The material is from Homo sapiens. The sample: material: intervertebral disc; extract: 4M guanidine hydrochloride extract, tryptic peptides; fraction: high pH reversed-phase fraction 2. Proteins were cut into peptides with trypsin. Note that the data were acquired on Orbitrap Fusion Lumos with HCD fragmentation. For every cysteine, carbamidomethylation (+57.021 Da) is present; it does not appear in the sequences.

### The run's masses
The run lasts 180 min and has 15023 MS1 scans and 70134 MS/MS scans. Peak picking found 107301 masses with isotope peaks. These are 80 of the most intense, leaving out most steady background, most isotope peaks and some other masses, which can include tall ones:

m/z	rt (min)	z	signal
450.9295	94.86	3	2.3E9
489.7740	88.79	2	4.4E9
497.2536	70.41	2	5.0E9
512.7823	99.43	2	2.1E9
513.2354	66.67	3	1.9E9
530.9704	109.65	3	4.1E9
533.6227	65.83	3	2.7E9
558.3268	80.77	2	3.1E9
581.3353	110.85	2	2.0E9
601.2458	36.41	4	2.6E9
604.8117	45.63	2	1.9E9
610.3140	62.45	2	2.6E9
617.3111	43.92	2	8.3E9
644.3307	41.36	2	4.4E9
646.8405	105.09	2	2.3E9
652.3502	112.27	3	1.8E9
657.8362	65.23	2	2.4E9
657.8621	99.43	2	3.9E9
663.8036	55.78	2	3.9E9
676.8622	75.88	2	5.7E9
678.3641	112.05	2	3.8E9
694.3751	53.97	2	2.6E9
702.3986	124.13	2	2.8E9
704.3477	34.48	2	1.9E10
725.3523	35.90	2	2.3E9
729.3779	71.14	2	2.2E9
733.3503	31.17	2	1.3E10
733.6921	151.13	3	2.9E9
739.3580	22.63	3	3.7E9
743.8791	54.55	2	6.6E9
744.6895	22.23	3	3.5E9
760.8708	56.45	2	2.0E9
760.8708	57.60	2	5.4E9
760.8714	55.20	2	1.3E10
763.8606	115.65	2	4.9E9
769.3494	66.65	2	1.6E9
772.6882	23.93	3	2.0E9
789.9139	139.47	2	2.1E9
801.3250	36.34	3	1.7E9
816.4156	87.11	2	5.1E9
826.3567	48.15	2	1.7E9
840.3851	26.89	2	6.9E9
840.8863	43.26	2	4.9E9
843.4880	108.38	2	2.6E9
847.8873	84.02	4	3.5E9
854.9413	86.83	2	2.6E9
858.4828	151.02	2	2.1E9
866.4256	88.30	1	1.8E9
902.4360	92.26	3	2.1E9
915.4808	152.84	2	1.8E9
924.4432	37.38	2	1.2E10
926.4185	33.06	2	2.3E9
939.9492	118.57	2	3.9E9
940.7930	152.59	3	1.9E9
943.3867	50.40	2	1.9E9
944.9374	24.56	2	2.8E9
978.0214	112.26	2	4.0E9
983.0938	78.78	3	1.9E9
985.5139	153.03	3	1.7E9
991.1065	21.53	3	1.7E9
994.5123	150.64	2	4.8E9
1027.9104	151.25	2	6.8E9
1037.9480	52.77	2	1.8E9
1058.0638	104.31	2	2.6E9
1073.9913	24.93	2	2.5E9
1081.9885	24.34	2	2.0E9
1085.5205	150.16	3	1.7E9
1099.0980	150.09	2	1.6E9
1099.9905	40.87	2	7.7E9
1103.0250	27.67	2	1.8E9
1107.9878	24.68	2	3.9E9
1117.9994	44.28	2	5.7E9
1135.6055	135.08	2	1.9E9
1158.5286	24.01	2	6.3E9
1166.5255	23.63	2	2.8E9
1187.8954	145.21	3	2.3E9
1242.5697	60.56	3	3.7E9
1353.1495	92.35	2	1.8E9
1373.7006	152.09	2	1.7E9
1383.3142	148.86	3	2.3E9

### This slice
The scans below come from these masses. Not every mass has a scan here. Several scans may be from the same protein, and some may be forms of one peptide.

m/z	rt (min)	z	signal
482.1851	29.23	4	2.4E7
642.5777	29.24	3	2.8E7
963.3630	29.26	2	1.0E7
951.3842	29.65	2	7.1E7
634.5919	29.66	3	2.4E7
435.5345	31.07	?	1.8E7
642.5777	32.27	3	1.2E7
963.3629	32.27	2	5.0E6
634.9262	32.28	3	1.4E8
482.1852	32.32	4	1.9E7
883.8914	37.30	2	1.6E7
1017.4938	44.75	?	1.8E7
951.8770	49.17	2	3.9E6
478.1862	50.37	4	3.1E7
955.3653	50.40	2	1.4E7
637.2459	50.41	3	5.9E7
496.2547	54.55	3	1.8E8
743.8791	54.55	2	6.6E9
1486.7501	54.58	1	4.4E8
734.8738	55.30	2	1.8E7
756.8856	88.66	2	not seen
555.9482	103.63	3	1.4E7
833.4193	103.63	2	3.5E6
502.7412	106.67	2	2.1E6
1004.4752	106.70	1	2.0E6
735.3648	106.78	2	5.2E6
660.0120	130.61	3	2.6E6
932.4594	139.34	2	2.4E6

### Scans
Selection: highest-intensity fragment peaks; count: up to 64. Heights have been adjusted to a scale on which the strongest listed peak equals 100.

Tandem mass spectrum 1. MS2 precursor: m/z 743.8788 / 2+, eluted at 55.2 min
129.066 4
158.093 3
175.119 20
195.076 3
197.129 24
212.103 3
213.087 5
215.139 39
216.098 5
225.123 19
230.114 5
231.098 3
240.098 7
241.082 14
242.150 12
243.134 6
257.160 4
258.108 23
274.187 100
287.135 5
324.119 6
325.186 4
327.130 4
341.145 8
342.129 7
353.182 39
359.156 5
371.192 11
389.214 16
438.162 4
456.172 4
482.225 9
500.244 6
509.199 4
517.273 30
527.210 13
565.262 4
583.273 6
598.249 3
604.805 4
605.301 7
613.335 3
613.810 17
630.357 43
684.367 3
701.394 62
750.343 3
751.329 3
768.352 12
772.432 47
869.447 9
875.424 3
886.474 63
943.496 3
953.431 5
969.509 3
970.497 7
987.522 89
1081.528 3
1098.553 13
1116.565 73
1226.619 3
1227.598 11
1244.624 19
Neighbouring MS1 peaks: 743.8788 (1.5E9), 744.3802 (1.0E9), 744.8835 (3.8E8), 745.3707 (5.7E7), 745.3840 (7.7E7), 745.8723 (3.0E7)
Peaks accounted for: y1-NH3 = 158.09, y1 = 175.12, int ET-H2O = 213.09, a2 = 215.14, int TN = 216.10, b2-H2O = 225.12, int QE-CO = 230.11, int ET = 231.10, int QE-H2O = 240.10, int LQ = 242.15, b2 = 243.13, y2-NH3 = 257.16, int QE = 258.11, y2 = 274.19, int TNA = 287.14, int QET-H2O = 341.15, b3-H2O = 353.18, int QET = 359.16, b3 = 371.19, y3 = 389.21, b4-H2O = 482.23, y4 = 517.27, b5-H2O = 583.27, y5-NH3 = 613.34, y11-H2O^2 = 613.81, y5 = 630.36, y6-NH3 = 684.37, y6 = 701.39, b7-H2O = 768.35, y7 = 772.43, y8-NH3 = 869.45, y8 = 886.47, y9-H2O = 969.51, y9 = 987.52, b10 = 1098.55, y10 = 1116.57, y11-H2O = 1226.62, y11-NH3 = 1227.60, y11 = 1244.62
Sequence: ELQETNAALQDVR
Probability correct: 99%
Alternative assignments: none found
Protein: Cartilage oligomeric matrix protein (COMP, P49747)

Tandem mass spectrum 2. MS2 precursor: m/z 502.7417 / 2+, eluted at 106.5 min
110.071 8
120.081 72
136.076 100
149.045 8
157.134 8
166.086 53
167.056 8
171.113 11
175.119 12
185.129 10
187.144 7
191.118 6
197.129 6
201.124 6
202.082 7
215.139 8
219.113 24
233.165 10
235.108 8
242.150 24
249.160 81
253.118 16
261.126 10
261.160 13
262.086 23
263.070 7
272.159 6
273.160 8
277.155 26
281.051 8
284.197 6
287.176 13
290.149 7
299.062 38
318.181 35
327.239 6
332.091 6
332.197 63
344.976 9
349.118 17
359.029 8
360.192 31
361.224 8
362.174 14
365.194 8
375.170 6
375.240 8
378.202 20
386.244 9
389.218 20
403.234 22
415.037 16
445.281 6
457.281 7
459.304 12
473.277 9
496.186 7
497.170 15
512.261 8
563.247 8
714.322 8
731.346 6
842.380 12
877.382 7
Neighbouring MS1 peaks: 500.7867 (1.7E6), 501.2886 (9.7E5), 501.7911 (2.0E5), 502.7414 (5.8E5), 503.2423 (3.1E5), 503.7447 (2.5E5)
Peaks accounted for: imm(F) = 120.08, imm(Y) = 136.08, y1 = 166.09, int TI-CO = 187.14, int TI-H2O = 197.13, int NS = 202.08, int TI = 215.14, y2-H2O = 235.11, a2 = 249.16, y2 = 253.12, int IM(+15.99) = 261.13, int M(+15.99)N = 262.09, b2 = 277.16, int M(+15.99)NS = 349.12, b3-H2O = 360.19, int TIM(+15.99) = 362.17, int IM(+15.99)N = 375.17, b3 = 378.20, b4-H2O = 473.28, y4-H2O = 496.19, y4-NH3 = 497.17
Sequence: LYTIM(+15.99)NSF
Probability correct: 98%
Alternative assignments: none found
Protein: Cytokine-like protein 1 (CYTL1, Q9NRR1)

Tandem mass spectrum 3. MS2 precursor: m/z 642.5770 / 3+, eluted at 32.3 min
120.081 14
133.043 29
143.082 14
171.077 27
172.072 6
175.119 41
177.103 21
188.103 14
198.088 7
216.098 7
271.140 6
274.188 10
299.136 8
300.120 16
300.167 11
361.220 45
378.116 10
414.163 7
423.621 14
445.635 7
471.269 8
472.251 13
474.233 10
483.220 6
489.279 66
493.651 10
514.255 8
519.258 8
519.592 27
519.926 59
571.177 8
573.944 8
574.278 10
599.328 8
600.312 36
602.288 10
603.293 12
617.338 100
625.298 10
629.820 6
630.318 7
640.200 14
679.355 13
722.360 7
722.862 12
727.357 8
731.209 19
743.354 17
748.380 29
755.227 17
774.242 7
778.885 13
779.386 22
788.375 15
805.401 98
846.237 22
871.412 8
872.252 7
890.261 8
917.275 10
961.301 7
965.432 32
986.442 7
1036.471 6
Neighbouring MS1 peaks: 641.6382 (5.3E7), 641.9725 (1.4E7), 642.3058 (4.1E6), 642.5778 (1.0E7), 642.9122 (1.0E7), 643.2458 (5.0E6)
Peaks accounted for: imm(C(cam)) = 133.04, y1 = 175.12, a2 = 188.10, b2-H2O = 198.09, b2 = 216.10, y2 = 274.19, y5-H2O^2 = 300.17, y3 = 361.22, y4-H2O = 471.27, y4-NH3 = 472.25, y8^2 = 483.22, y4 = 489.28, y5-H2O = 599.33, y5-NH3 = 600.31, y5 = 617.34, y6 = 748.38, y7-NH3 = 788.38, y7 = 805.40, b7-H2O = 872.25, b7 = 890.26, b8 = 961.30, y8 = 965.43, y9 = 1036.47
Sequence: NTVM(+15.99)ECDACGMQQSVR with an aluminium ion in place of three protons (+23.958 Da); the site is not settled
Probability correct: 90%
Alternative assignments: none found
Protein: Cartilage oligomeric matrix protein (COMP, P49747)

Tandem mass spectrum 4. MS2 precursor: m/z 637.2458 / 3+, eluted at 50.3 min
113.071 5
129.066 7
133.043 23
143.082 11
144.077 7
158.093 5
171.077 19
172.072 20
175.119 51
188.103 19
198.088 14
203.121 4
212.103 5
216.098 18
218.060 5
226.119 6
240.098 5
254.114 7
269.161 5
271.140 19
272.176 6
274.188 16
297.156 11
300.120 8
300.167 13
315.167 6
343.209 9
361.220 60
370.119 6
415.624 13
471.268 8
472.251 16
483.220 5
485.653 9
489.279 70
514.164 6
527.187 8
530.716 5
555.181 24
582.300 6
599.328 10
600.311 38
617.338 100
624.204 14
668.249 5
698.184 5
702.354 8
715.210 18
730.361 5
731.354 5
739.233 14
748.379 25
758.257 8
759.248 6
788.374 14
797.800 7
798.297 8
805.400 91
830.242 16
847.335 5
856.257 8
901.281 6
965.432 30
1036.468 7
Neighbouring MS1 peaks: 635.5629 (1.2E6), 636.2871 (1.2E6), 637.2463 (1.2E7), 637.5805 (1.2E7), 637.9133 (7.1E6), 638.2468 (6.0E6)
Relative to scan 3, the neutral mass is about 15.99 Da lighter. Recurring here: scan 3's y3, y4, y5, y6, y7, y8, y8^2 and y9.
Peaks accounted for: imm(C(cam)) = 133.04, y1-NH3 = 158.09, y1 = 175.12, a2 = 188.10, b2-H2O = 198.09, b2 = 216.10, int CG = 218.06, y2 = 274.19, b3-H2O = 297.16, y5-H2O^2 = 300.17, b3 = 315.17, y3-H2O = 343.21, y3 = 361.22, y4-H2O = 471.27, y4-NH3 = 472.25, y8^2 = 483.22, y4 = 489.28, y5-H2O = 599.33, y5-NH3 = 600.31, y5 = 617.34, y6-NH3 = 731.35, y6 = 748.38, y7-NH3 = 788.37, y7 = 805.40, b7-H2O = 856.26, y8 = 965.43, y9 = 1036.47
Sequence: NTVMECDACGMQQSVR with an aluminium ion in place of three protons (+23.958 Da); the site is not settled
Probability correct: 90%
Alternative assignments: none found
Protein: Cartilage oligomeric matrix protein (COMP, P49747)

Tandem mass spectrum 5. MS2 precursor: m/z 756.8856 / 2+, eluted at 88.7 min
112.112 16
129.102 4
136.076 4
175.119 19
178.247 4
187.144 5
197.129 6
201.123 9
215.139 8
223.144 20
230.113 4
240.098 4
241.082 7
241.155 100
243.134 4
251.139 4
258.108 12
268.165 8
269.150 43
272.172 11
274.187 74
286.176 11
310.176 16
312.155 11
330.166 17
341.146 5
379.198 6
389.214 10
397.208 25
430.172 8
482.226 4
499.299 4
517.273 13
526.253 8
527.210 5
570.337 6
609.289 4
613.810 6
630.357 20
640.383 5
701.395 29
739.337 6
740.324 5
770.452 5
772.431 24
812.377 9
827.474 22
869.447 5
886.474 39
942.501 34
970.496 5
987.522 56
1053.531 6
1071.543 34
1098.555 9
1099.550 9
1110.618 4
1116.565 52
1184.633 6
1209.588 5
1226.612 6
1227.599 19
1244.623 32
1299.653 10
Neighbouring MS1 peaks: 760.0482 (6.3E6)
Against scan 1, this peptide measures about 26.01 Da heavier. Shared peaks include scan 1's y4, y5, y6, y7, y8, y9, y10 and y11. Moved by the same mass: that scan's b2 to 269.15, b3 to 397.21.
Peaks accounted for: y1 = 175.12, int QE-CO = 230.11, int QE-H2O = 240.10, a2 = 241.16, b2-H2O = 251.14, int QE = 258.11, b2 = 269.15, y2 = 274.19, b3-H2O = 379.20, y3 = 389.21, b3 = 397.21, y4 = 517.27, b4 = 526.25, b5-H2O = 609.29, y11-H2O^2 = 613.81, y5 = 630.36, y6 = 701.40, y7 = 772.43, b7 = 812.38, y8-NH3 = 869.45, y8 = 886.47, y9-NH3 = 970.50, y9 = 987.52, y10-H2O = 1098.56, y10-H2O+i = 1099.55, y10 = 1116.57, y11-H2O = 1226.61, y11-NH3 = 1227.60, y11 = 1244.62
Sequence: (+26.02)-ELQETNAALQDVR
Probability correct: 85%
Alternative assignments: none found
Protein: Cartilage oligomeric matrix protein (COMP, P49747)

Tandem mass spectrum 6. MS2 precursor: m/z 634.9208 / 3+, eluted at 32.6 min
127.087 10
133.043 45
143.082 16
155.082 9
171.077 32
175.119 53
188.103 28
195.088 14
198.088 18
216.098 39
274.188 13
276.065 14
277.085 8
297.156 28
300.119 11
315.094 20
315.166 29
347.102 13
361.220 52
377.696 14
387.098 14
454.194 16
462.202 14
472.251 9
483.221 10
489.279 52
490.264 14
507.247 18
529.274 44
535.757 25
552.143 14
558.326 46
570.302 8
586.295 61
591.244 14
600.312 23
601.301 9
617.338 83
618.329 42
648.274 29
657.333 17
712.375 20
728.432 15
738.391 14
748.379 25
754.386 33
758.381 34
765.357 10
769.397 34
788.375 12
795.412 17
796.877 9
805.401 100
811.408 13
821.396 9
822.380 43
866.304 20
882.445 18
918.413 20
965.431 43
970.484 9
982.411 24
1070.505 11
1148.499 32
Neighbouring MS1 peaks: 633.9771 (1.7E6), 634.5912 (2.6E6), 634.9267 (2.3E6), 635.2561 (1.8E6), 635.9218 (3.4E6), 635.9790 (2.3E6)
Compared with scan 3, this peptide measures about 22.97 Da lighter. The peaks in common include scan 3's b2, y1, y2, y3 and y4.
Peaks accounted for: imm(C(cam)) = 133.04, y1 = 175.12, a2 = 188.10, b2-H2O = 198.09, b2 = 216.10, y2 = 274.19, b3-H2O = 297.16, b3 = 315.17, int CDA = 347.10, y3 = 361.22, y4-NH3 = 472.25, y4 = 489.28, y5-H2O = 600.31, y5-NH3 = 601.30, y7-CH4SO = 758.38, y6 = 765.36, y7 = 822.38, y8-CH4SO = 918.41, y8 = 982.41
Sequence: NTVMECDACGM(+15.99)Q(+0.98)QSVR
Probability correct: 65%
Alternative assignments: NTVMECDACGM(+15.99)QQ(+0.98)SVR, 30%
Protein: Cartilage oligomeric matrix protein (COMP, P49747)

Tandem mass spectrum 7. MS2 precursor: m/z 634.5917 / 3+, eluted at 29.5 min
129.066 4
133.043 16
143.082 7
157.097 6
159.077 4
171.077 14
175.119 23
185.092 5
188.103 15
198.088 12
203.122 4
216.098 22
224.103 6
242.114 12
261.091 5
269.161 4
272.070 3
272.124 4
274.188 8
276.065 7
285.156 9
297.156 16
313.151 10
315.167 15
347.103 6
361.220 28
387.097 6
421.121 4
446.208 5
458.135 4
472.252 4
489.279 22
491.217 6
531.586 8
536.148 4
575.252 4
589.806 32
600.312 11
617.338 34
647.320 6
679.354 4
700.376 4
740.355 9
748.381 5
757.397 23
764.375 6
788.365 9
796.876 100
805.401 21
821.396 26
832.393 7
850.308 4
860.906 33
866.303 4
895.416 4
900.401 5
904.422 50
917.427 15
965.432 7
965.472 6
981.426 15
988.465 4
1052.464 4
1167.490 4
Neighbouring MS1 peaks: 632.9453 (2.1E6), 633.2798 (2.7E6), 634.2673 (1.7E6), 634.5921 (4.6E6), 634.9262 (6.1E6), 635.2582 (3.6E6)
Compared with scan 3, the neutral mass is about 23.96 Da lighter. Recurring here: scan 3's b2, y1, y2, y3, y4 and y5.
Peaks accounted for: imm(C(cam)) = 133.04, y1 = 175.12, a2 = 188.10, b2-H2O = 198.09, b2 = 216.10, y2 = 274.19, b3-H2O = 297.16, b3 = 315.17, int CDA = 347.10, y3 = 361.22, int MEC = 421.12, b4 = 446.21, y4-NH3 = 472.25, y4 = 489.28, y8^2 = 491.22, int MECD = 536.15, b5 = 575.25, y5-NH3 = 600.31, y5 = 617.34, y6-CH4SO = 700.38, y7-CH4SO = 757.40, y6 = 764.38, y7 = 821.40, b7 = 850.31, y8-CH4SO = 917.43, y8 = 981.43, y9-CH4SO = 988.47, y9 = 1052.46, y10 = 1167.49
Sequence: NTVMECDACGM(+15.99)QQSVR
Probability correct: 99%
Alternative assignments: none found
Protein: Cartilage oligomeric matrix protein (COMP, P49747)

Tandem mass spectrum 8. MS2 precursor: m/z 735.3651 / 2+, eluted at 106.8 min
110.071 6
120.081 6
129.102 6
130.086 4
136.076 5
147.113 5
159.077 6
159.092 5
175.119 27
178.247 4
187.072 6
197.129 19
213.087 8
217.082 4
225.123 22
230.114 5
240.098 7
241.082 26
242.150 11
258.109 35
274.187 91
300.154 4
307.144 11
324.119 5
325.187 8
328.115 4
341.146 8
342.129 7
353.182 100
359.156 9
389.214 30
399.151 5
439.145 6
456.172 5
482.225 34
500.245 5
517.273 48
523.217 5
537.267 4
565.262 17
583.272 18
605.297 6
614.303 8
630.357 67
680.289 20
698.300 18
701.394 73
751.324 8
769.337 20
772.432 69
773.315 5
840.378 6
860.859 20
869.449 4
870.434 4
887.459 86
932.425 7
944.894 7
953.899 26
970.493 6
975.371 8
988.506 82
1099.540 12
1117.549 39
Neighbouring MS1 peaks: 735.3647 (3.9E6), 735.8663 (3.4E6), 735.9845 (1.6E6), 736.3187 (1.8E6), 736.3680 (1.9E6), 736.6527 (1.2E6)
Relative to scan 1, the neutral mass is about 17.03 Da lighter. Shared peaks include scan 1's y1, y2, y3, y4, y5, y6 and y7. Shifted by that mass: scan 1's y8 to 869.45, y9 to 970.49, y10 to 1099.54.
Peaks accounted for: y1 = 175.12, b2-H2O = 225.12, int QE-CO = 230.11, int N(-17.03)AA = 240.10, int LQ = 242.15, int QE = 258.11, y2 = 274.19, int ETN(-17.03) = 328.12, int TN(-17.03)AA = 341.15, b3-H2O = 353.18, int QET = 359.16, y3 = 389.21, int ETN(-17.03)A = 399.15, int QETN(-17.03) = 456.17, b4-H2O = 482.23, y4-NH3 = 500.25, y4 = 517.27, b5-H2O = 583.27, y11-H2O^2 = 605.30, y11^2 = 614.30, y5 = 630.36, b6-H2O = 680.29, b6 = 698.30, y6 = 701.39, b7-H2O = 751.32, b7 = 769.34, y7 = 772.43, b8 = 840.38, y8 = 869.45, y9 = 970.49, y10 = 1099.54
Sequence: ELQETN(-17.03)AALQDVR
Probability correct: 75%
Alternative assignments: none found
Protein: Cartilage oligomeric matrix protein (COMP, P49747), if the peptide is right

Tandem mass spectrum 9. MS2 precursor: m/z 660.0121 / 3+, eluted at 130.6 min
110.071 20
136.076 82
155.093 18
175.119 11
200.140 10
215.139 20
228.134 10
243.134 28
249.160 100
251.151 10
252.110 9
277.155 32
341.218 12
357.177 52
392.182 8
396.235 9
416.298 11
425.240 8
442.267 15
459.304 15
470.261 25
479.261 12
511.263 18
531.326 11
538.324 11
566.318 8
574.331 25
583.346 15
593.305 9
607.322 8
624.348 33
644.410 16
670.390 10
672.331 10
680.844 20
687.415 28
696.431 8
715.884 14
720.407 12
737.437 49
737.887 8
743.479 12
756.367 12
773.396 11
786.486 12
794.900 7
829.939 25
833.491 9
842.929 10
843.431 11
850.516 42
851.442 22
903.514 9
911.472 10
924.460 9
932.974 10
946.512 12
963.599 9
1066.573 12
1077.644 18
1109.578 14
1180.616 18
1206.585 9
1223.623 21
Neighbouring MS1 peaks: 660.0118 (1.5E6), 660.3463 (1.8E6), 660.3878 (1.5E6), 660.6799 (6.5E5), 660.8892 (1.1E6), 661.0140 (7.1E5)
Peaks accounted for: imm(H) = 110.07, imm(Y) = 136.08, y1 = 175.12, a2 = 249.16, int IH = 251.15, int HN = 252.11, b2 = 277.16, int YLD = 392.18, y3 = 459.30, int LDIH = 479.26, y4 = 574.33, y5-NH3 = 670.39, y10-NH3^2 = 672.33, y10^2 = 680.84, y5 = 687.42, y6 = 786.49, y12^2 = 794.90, y13-NH3^2 = 842.93, y13-NH3^2+i = 843.43, y13^2 = 851.44, y14-NH3^2 = 924.46, y14^2 = 932.97, y7 = 946.51, y8 = 1109.58, y9-NH3 = 1206.59, y9 = 1223.62
Sequence: LYLDIHNYCVLDK(+43.01)LR
Probability correct: 80%
Alternative assignments: none found
Protein: Cytokine-like protein 1 (CYTL1, Q9NRR1), if the peptide is right

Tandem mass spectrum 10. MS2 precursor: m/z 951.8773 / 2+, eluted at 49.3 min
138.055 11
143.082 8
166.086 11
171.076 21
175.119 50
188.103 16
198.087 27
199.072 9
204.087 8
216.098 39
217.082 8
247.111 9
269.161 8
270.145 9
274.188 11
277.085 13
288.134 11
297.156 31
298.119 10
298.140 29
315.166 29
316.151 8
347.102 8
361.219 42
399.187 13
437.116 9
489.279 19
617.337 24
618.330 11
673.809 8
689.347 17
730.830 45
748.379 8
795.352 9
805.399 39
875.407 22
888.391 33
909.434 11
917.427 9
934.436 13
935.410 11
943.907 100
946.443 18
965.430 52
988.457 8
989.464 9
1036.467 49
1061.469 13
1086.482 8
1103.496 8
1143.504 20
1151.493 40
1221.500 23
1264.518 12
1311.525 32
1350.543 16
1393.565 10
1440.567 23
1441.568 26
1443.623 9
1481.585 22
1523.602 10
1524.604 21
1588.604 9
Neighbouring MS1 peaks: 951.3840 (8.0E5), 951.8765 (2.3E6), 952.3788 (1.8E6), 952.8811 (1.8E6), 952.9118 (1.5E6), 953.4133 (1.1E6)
Peaks accounted for: y1 = 175.12, b2-H2O = 199.07, b2 = 217.08, y2 = 274.19, int QSV-H2O = 297.16, b3-H2O = 298.14, int QSV = 315.17, b3 = 316.15, int CDA = 347.10, y3 = 361.22, b4-CH4SO = 399.19, int M(+15.99)EC = 437.12, y4 = 489.28, y5 = 617.34, y6 = 748.38, y7 = 805.40, y8 = 965.43, y9 = 1036.47, y10 = 1151.49, y11 = 1311.53, y12 = 1440.57, y12+i = 1441.57, y13-CH4SO = 1523.60
Sequence: N(+0.98)TVM(+15.99)ECDACGMQQSVR
Probability correct: 25%
Alternative assignments: NTVM(+15.99)ECDACGMQQSVR as its M+1 isotope, 25%
Protein: Cartilage oligomeric matrix protein (COMP, P49747), if the peptide is right

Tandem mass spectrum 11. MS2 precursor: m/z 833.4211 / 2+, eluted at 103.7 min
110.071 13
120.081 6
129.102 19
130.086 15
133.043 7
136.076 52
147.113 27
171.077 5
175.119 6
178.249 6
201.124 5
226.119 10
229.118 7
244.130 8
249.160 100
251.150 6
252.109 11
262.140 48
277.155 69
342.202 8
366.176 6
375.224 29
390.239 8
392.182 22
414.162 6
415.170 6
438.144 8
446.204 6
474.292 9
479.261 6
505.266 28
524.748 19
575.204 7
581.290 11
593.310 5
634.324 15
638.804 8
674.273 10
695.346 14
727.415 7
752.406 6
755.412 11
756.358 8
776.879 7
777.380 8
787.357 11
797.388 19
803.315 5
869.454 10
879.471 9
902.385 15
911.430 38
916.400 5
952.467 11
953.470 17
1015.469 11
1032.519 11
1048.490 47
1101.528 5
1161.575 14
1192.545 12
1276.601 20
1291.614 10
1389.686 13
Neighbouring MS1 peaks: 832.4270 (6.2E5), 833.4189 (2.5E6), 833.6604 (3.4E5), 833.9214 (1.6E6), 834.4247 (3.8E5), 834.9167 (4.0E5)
Peaks accounted for: imm(H) = 110.07, y1-H2O = 129.10, y1-NH3 = 130.09, imm(C(cam)) = 133.04, imm(Y) = 136.08, y1 = 147.11, int LD-CO = 201.12, int LD = 229.12, y2-H2O = 244.13, a2 = 249.16, int IH = 251.15, int HN = 252.11, y2 = 262.14, b2 = 277.16, int LDI = 342.20, int DIH = 366.18, y3 = 375.22, b3 = 390.24, int YLD = 392.18, int HNY = 415.17, int NYC = 438.14, y4 = 474.29, int LDIH = 479.26, b4 = 505.27, y8^2 = 524.75, int HNYC = 575.20, y9^2 = 581.29, y5 = 634.32, y10^2 = 638.80, y11^2 = 695.35, a6 = 727.42, b6 = 755.41, y12^2 = 776.88, y12^2+i = 777.38, y6 = 797.39, b7 = 869.45, y7 = 911.43, b8 = 1032.52, y8 = 1048.49, y9 = 1161.58, b9 = 1192.55, y10 = 1276.60, b10 = 1291.61, y11 = 1389.69
Sequence: LYLDIHNYCVLDK
Probability correct: 99%
Alternative assignments: none found
Protein: Cytokine-like protein 1 (CYTL1, Q9NRR1)

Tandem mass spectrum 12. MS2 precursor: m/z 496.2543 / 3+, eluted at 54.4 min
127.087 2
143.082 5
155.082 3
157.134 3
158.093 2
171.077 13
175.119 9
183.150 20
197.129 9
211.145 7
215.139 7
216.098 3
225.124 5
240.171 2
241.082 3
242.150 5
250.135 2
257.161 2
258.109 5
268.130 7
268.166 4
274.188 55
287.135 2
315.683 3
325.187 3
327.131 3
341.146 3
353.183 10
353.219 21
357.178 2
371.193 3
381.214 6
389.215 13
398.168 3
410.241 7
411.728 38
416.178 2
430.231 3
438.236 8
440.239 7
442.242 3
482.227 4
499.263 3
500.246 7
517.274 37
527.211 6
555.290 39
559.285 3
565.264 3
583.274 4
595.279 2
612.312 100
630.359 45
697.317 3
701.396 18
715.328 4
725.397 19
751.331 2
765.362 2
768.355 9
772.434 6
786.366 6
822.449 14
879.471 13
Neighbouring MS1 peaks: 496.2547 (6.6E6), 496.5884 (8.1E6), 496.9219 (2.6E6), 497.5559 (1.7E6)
The same neutral mass as scan 1, at another charge. Recurring here: that scan's b3, y1, y2, y3, y4, y5, y6 and y7.
Peaks accounted for: y1-NH3 = 158.09, y1 = 175.12, a2 = 215.14, b2-H2O = 225.12, y4-H2O^2 = 250.14, y2-NH3 = 257.16, y2 = 274.19, int TNA = 287.14, y5^2 = 315.68, b3-H2O = 353.18, int LQD = 357.18, b3 = 371.19, y3 = 389.22, int ETNA = 416.18, b4-H2O = 482.23, y4-H2O = 499.26, y4-NH3 = 500.25, y4 = 517.27, b5-H2O = 583.27, y5 = 630.36, b6-H2O = 697.32, y6 = 701.40, b6 = 715.33, b7-H2O = 768.36, y7 = 772.43, b7 = 786.37
Sequence: ELQETNAALQDVR
Probability correct: 99%
Alternative assignments: none found
Protein: Cartilage oligomeric matrix protein (COMP, P49747)

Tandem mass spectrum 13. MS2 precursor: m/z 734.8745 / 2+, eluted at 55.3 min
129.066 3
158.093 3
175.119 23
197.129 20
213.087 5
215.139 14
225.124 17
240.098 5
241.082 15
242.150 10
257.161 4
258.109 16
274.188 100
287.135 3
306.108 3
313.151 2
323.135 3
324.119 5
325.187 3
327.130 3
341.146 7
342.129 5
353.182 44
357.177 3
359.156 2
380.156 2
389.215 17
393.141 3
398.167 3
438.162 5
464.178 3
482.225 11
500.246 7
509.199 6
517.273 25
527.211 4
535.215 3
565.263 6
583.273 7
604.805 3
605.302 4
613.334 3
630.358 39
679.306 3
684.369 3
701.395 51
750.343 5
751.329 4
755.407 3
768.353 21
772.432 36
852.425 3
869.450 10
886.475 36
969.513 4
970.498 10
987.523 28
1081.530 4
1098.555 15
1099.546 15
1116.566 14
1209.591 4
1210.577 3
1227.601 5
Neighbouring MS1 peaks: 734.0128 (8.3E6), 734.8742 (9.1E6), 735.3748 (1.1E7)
Relative to scan 12, this peptide measures about 18.01 Da lighter. Shared peaks include scan 12's y1, y2, y3, y4, y5, y6 and y7. Shifted by that mass: that scan's b3 to 353.18, b7 to 768.35.
Peaks accounted for: y1-NH3 = 158.09, y1 = 175.12, a2 = 197.13, b2 = 225.12, int QE-H2O = 240.10, int LQ = 242.15, y2-NH3 = 257.16, int QE = 258.11, y2 = 274.19, int TNA = 287.14, a3 = 325.19, int QET-H2O = 341.15, b3 = 353.18, int LQD = 357.18, int QET = 359.16, y3 = 389.22, b4 = 482.23, y4-NH3 = 500.25, y4 = 517.27, b5-H2O = 565.26, b5 = 583.27, y5-NH3 = 613.33, y5 = 630.36, b6-H2O = 679.31, y6-NH3 = 684.37, y6 = 701.40, b7-H2O = 750.34, b7-NH3 = 751.33, y7-NH3 = 755.41, b7 = 768.35, y7 = 772.43, y8-NH3 = 869.45, y8 = 886.48, y9-H2O = 969.51, y9-NH3 = 970.50, y9 = 987.52, y10-H2O = 1098.56, y10-NH3 = 1099.55, y10 = 1116.57, y11-NH3 = 1227.60
Sequence: E(-18.01)LQETNAALQDVR
Probability correct: 85%
Alternative assignments: none found
Protein: Cartilage oligomeric matrix protein (COMP, P49747)

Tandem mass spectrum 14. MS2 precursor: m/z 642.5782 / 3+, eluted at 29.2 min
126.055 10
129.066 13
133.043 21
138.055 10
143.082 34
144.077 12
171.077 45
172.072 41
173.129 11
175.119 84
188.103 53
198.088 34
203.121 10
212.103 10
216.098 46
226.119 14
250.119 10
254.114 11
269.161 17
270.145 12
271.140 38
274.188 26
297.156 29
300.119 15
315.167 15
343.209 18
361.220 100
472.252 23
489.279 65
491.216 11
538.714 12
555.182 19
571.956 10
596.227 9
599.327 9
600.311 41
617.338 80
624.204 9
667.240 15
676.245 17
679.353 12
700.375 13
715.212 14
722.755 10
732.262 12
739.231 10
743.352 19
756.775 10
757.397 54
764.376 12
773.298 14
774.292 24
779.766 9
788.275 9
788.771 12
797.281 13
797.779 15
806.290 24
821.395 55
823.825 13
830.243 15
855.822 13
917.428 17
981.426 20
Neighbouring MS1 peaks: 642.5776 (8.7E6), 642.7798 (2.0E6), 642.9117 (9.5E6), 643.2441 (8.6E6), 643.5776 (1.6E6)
The same precursor as scan 3, but 3 min earlier. A modification may sit on another residue here, which would move the fragments between the two sites. Shared peaks include that scan's b2, y1, y2, y3, y4 and y5.
Peaks accounted for: imm(C(cam)) = 133.04, y1 = 175.12, a2 = 188.10, b2-H2O = 198.09, b2 = 216.10, y2 = 274.19, b3-H2O = 297.16, b3 = 315.17, y3-H2O = 343.21, y3 = 361.22, y4-NH3 = 472.25, y4 = 489.28, y8^2 = 491.22, y10^2 = 596.23, y5-H2O = 599.33, y5-NH3 = 600.31, y5 = 617.34, y11-H2O^2 = 667.24, y11^2 = 676.25, y6-CH4SO = 700.38, y7-CH4SO = 757.40, y6 = 764.38, y13-H2O^2 = 797.28, y13-NH3^2 = 797.78, y13^2 = 806.29, y7 = 821.40, y14-CH4SO^2 = 823.83, y14^2 = 855.82, y8-CH4SO = 917.43, y8 = 981.43
Sequence: NTVMECDACGM(+15.99)QQSVR + an aluminium ion in place of three protons (+23.958 Da) (site open)
Probability correct: 90%
Alternative assignments: none found
Protein: Cartilage oligomeric matrix protein (COMP, P49747)

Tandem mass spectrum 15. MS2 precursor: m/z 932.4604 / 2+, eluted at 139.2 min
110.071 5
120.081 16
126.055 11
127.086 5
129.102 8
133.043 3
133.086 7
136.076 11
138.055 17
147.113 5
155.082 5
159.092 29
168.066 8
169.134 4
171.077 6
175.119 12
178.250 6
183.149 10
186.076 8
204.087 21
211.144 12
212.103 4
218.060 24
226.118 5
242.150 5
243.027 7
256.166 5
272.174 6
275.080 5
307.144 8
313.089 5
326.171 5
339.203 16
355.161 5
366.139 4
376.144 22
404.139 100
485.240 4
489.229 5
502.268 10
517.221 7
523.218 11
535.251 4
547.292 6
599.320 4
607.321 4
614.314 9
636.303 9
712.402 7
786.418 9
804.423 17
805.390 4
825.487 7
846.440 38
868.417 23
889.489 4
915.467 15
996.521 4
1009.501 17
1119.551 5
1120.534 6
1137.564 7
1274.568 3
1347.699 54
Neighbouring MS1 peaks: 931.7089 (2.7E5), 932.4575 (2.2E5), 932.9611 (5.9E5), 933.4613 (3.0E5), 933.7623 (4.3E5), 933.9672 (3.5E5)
Peaks accounted for: y1-H2O = 129.10, a1 = 133.04, imm(Y) = 136.08, y1 = 147.11, imm(W) = 159.09, int IP-CO = 183.15, int IP = 211.14, b2 = 218.06, int IQ = 242.15, y2 = 307.14, int PIQ = 339.20, a3 = 376.14, b3 = 404.14, a4 = 489.23, int PIQY = 502.27, b4 = 517.22, y4 = 523.22, int PIQYP = 599.32, y5 = 636.30, int PIQYPI = 712.40, y7 = 846.44, y8 = 1009.50, y9-H2O = 1119.55, y9-NH3 = 1120.53, y9 = 1137.56, y11 = 1347.70
Sequence: CGWIPIQYPIISECK
Probability correct: 99%
Alternative assignments: none found
Protein: Noggin (NOG, Q13253)

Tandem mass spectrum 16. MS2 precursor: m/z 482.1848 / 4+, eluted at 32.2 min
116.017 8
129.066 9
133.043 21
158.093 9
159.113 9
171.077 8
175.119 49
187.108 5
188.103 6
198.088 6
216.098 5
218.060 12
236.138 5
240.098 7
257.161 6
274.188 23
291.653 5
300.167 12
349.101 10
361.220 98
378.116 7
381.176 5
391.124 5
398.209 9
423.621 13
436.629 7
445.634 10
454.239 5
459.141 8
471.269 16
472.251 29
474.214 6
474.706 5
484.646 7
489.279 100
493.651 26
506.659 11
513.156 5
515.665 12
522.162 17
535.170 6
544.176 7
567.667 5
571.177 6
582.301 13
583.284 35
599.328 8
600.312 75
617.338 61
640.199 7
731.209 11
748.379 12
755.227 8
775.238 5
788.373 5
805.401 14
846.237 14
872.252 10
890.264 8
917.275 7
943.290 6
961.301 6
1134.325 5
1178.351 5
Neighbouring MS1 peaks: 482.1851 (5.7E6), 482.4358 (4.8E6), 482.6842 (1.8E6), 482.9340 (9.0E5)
Same neutral mass as scan 3, at another charge and at about the same time. Recurring here: that scan's b8, y1, y2, y3, y4, y5, y6 and y7.
Peaks accounted for: imm(C(cam)) = 133.04, y1-NH3 = 158.09, int SV-CO = 159.11, y1 = 175.12, int SV = 187.11, a2 = 188.10, b2-H2O = 198.09, b2 = 216.10, int CG = 218.06, y4-H2O^2 = 236.14, y2-NH3 = 257.16, y2 = 274.19, y5-H2O^2 = 300.17, int CGM = 349.10, y3 = 361.22, y4-H2O = 471.27, y4-NH3 = 472.25, y8-H2O^2 = 474.21, y8-NH3^2 = 474.71, y4 = 489.28, y5-H2O = 599.33, y5-NH3 = 600.31, y5 = 617.34, y6 = 748.38, b6 = 775.24, y7-NH3 = 788.37, y7 = 805.40, b7-H2O = 872.25, b7 = 890.26, b8-H2O = 943.29, b8 = 961.30, b10 = 1178.35
Sequence: NTVM(+15.99)ECDACGMQQSVR + an aluminium ion in place of three protons (+23.958 Da) (site open)
Probability correct: 90%
Alternative assignments: none found
Protein: Cartilage oligomeric matrix protein (COMP, P49747)

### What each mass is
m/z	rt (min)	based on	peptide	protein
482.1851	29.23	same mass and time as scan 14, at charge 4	NTVMECDACGM(+15.99)QQSVR and an aluminium ion in place of three protons (+23.958 Da), position not fixed by the fragments	COMP
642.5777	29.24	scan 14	NTVMECDACGM(+15.99)QQSVR and an aluminium ion in place of three protons (+23.958 Da), position not fixed by the fragments	COMP
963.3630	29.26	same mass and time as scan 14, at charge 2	NTVMECDACGM(+15.99)QQSVR with an aluminium ion in place of three protons (+23.958 Da) (unlocalised)	COMP
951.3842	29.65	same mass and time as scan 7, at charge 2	NTVMECDACGM(+15.99)QQSVR	COMP
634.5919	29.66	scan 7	NTVMECDACGM(+15.99)QQSVR	COMP
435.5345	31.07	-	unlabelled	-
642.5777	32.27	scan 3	NTVM(+15.99)ECDACGMQQSVR with an aluminium ion in place of three protons (+23.958 Da) (unlocalised)	COMP
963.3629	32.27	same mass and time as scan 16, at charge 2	NTVM(+15.99)ECDACGMQQSVR with an aluminium ion in place of three protons (+23.958 Da); the site is not settled	COMP
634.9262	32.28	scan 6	NTVMECDACGM(+15.99)Q(+0.98)QSVR (site uncertain)	COMP
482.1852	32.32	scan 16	NTVM(+15.99)ECDACGMQQSVR and an aluminium ion in place of three protons (+23.958 Da), position not fixed by the fragments	COMP
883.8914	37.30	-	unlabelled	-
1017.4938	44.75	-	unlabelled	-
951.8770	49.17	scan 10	N(+0.98)TVM(+15.99)ECDACGMQQSVR (only a guess)	COMP, if the peptide is right
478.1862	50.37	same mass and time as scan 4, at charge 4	NTVMECDACGMQQSVR + an aluminium ion in place of three protons (+23.958 Da) (site open)	COMP
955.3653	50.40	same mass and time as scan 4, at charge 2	NTVMECDACGMQQSVR and an aluminium ion in place of three protons (+23.958 Da), position not fixed by the fragments	COMP
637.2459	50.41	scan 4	NTVMECDACGMQQSVR and an aluminium ion in place of three protons (+23.958 Da), position not fixed by the fragments	COMP
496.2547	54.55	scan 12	ELQETNAALQDVR	COMP
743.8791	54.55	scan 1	ELQETNAALQDVR	COMP
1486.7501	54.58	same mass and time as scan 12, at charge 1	ELQETNAALQDVR	COMP
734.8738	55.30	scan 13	E(-18.01)LQETNAALQDVR	COMP
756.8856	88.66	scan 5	(+26.02)-ELQETNAALQDVR	COMP
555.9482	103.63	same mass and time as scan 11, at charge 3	LYLDIHNYCVLDK	CYTL1
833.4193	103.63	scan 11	LYLDIHNYCVLDK	CYTL1
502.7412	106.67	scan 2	LYTIM(+15.99)NSF	CYTL1
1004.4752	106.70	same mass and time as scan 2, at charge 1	LYTIM(+15.99)NSF	CYTL1
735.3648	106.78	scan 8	ELQETN(-17.03)AALQDVR (uncertain)	COMP, if the peptide is right
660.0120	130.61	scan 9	LYLDIHNYCVLDK(+43.01)LR (uncertain)	CYTL1, if the peptide is right
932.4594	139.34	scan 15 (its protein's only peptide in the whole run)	CGWIPIQYPIISECK	NOG (rests on one peptide)

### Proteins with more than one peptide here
- Scans 1, 3, 4, 5, 6, 7, 12, 13, 14 and 16: 2 peptides of Cartilage oligomeric matrix protein (COMP, P49747). These scans cover residues 37-49 and 64-79 of its 757 residues. Scans 8 and 10 may belong here too.
- Scans 2 and 11: 2 peptides of Cytokine-like protein 1 (CYTL1, Q9NRR1). These scans cover residues 61-73 and 99-106 of its 136 residues. Scan 9 may belong here too.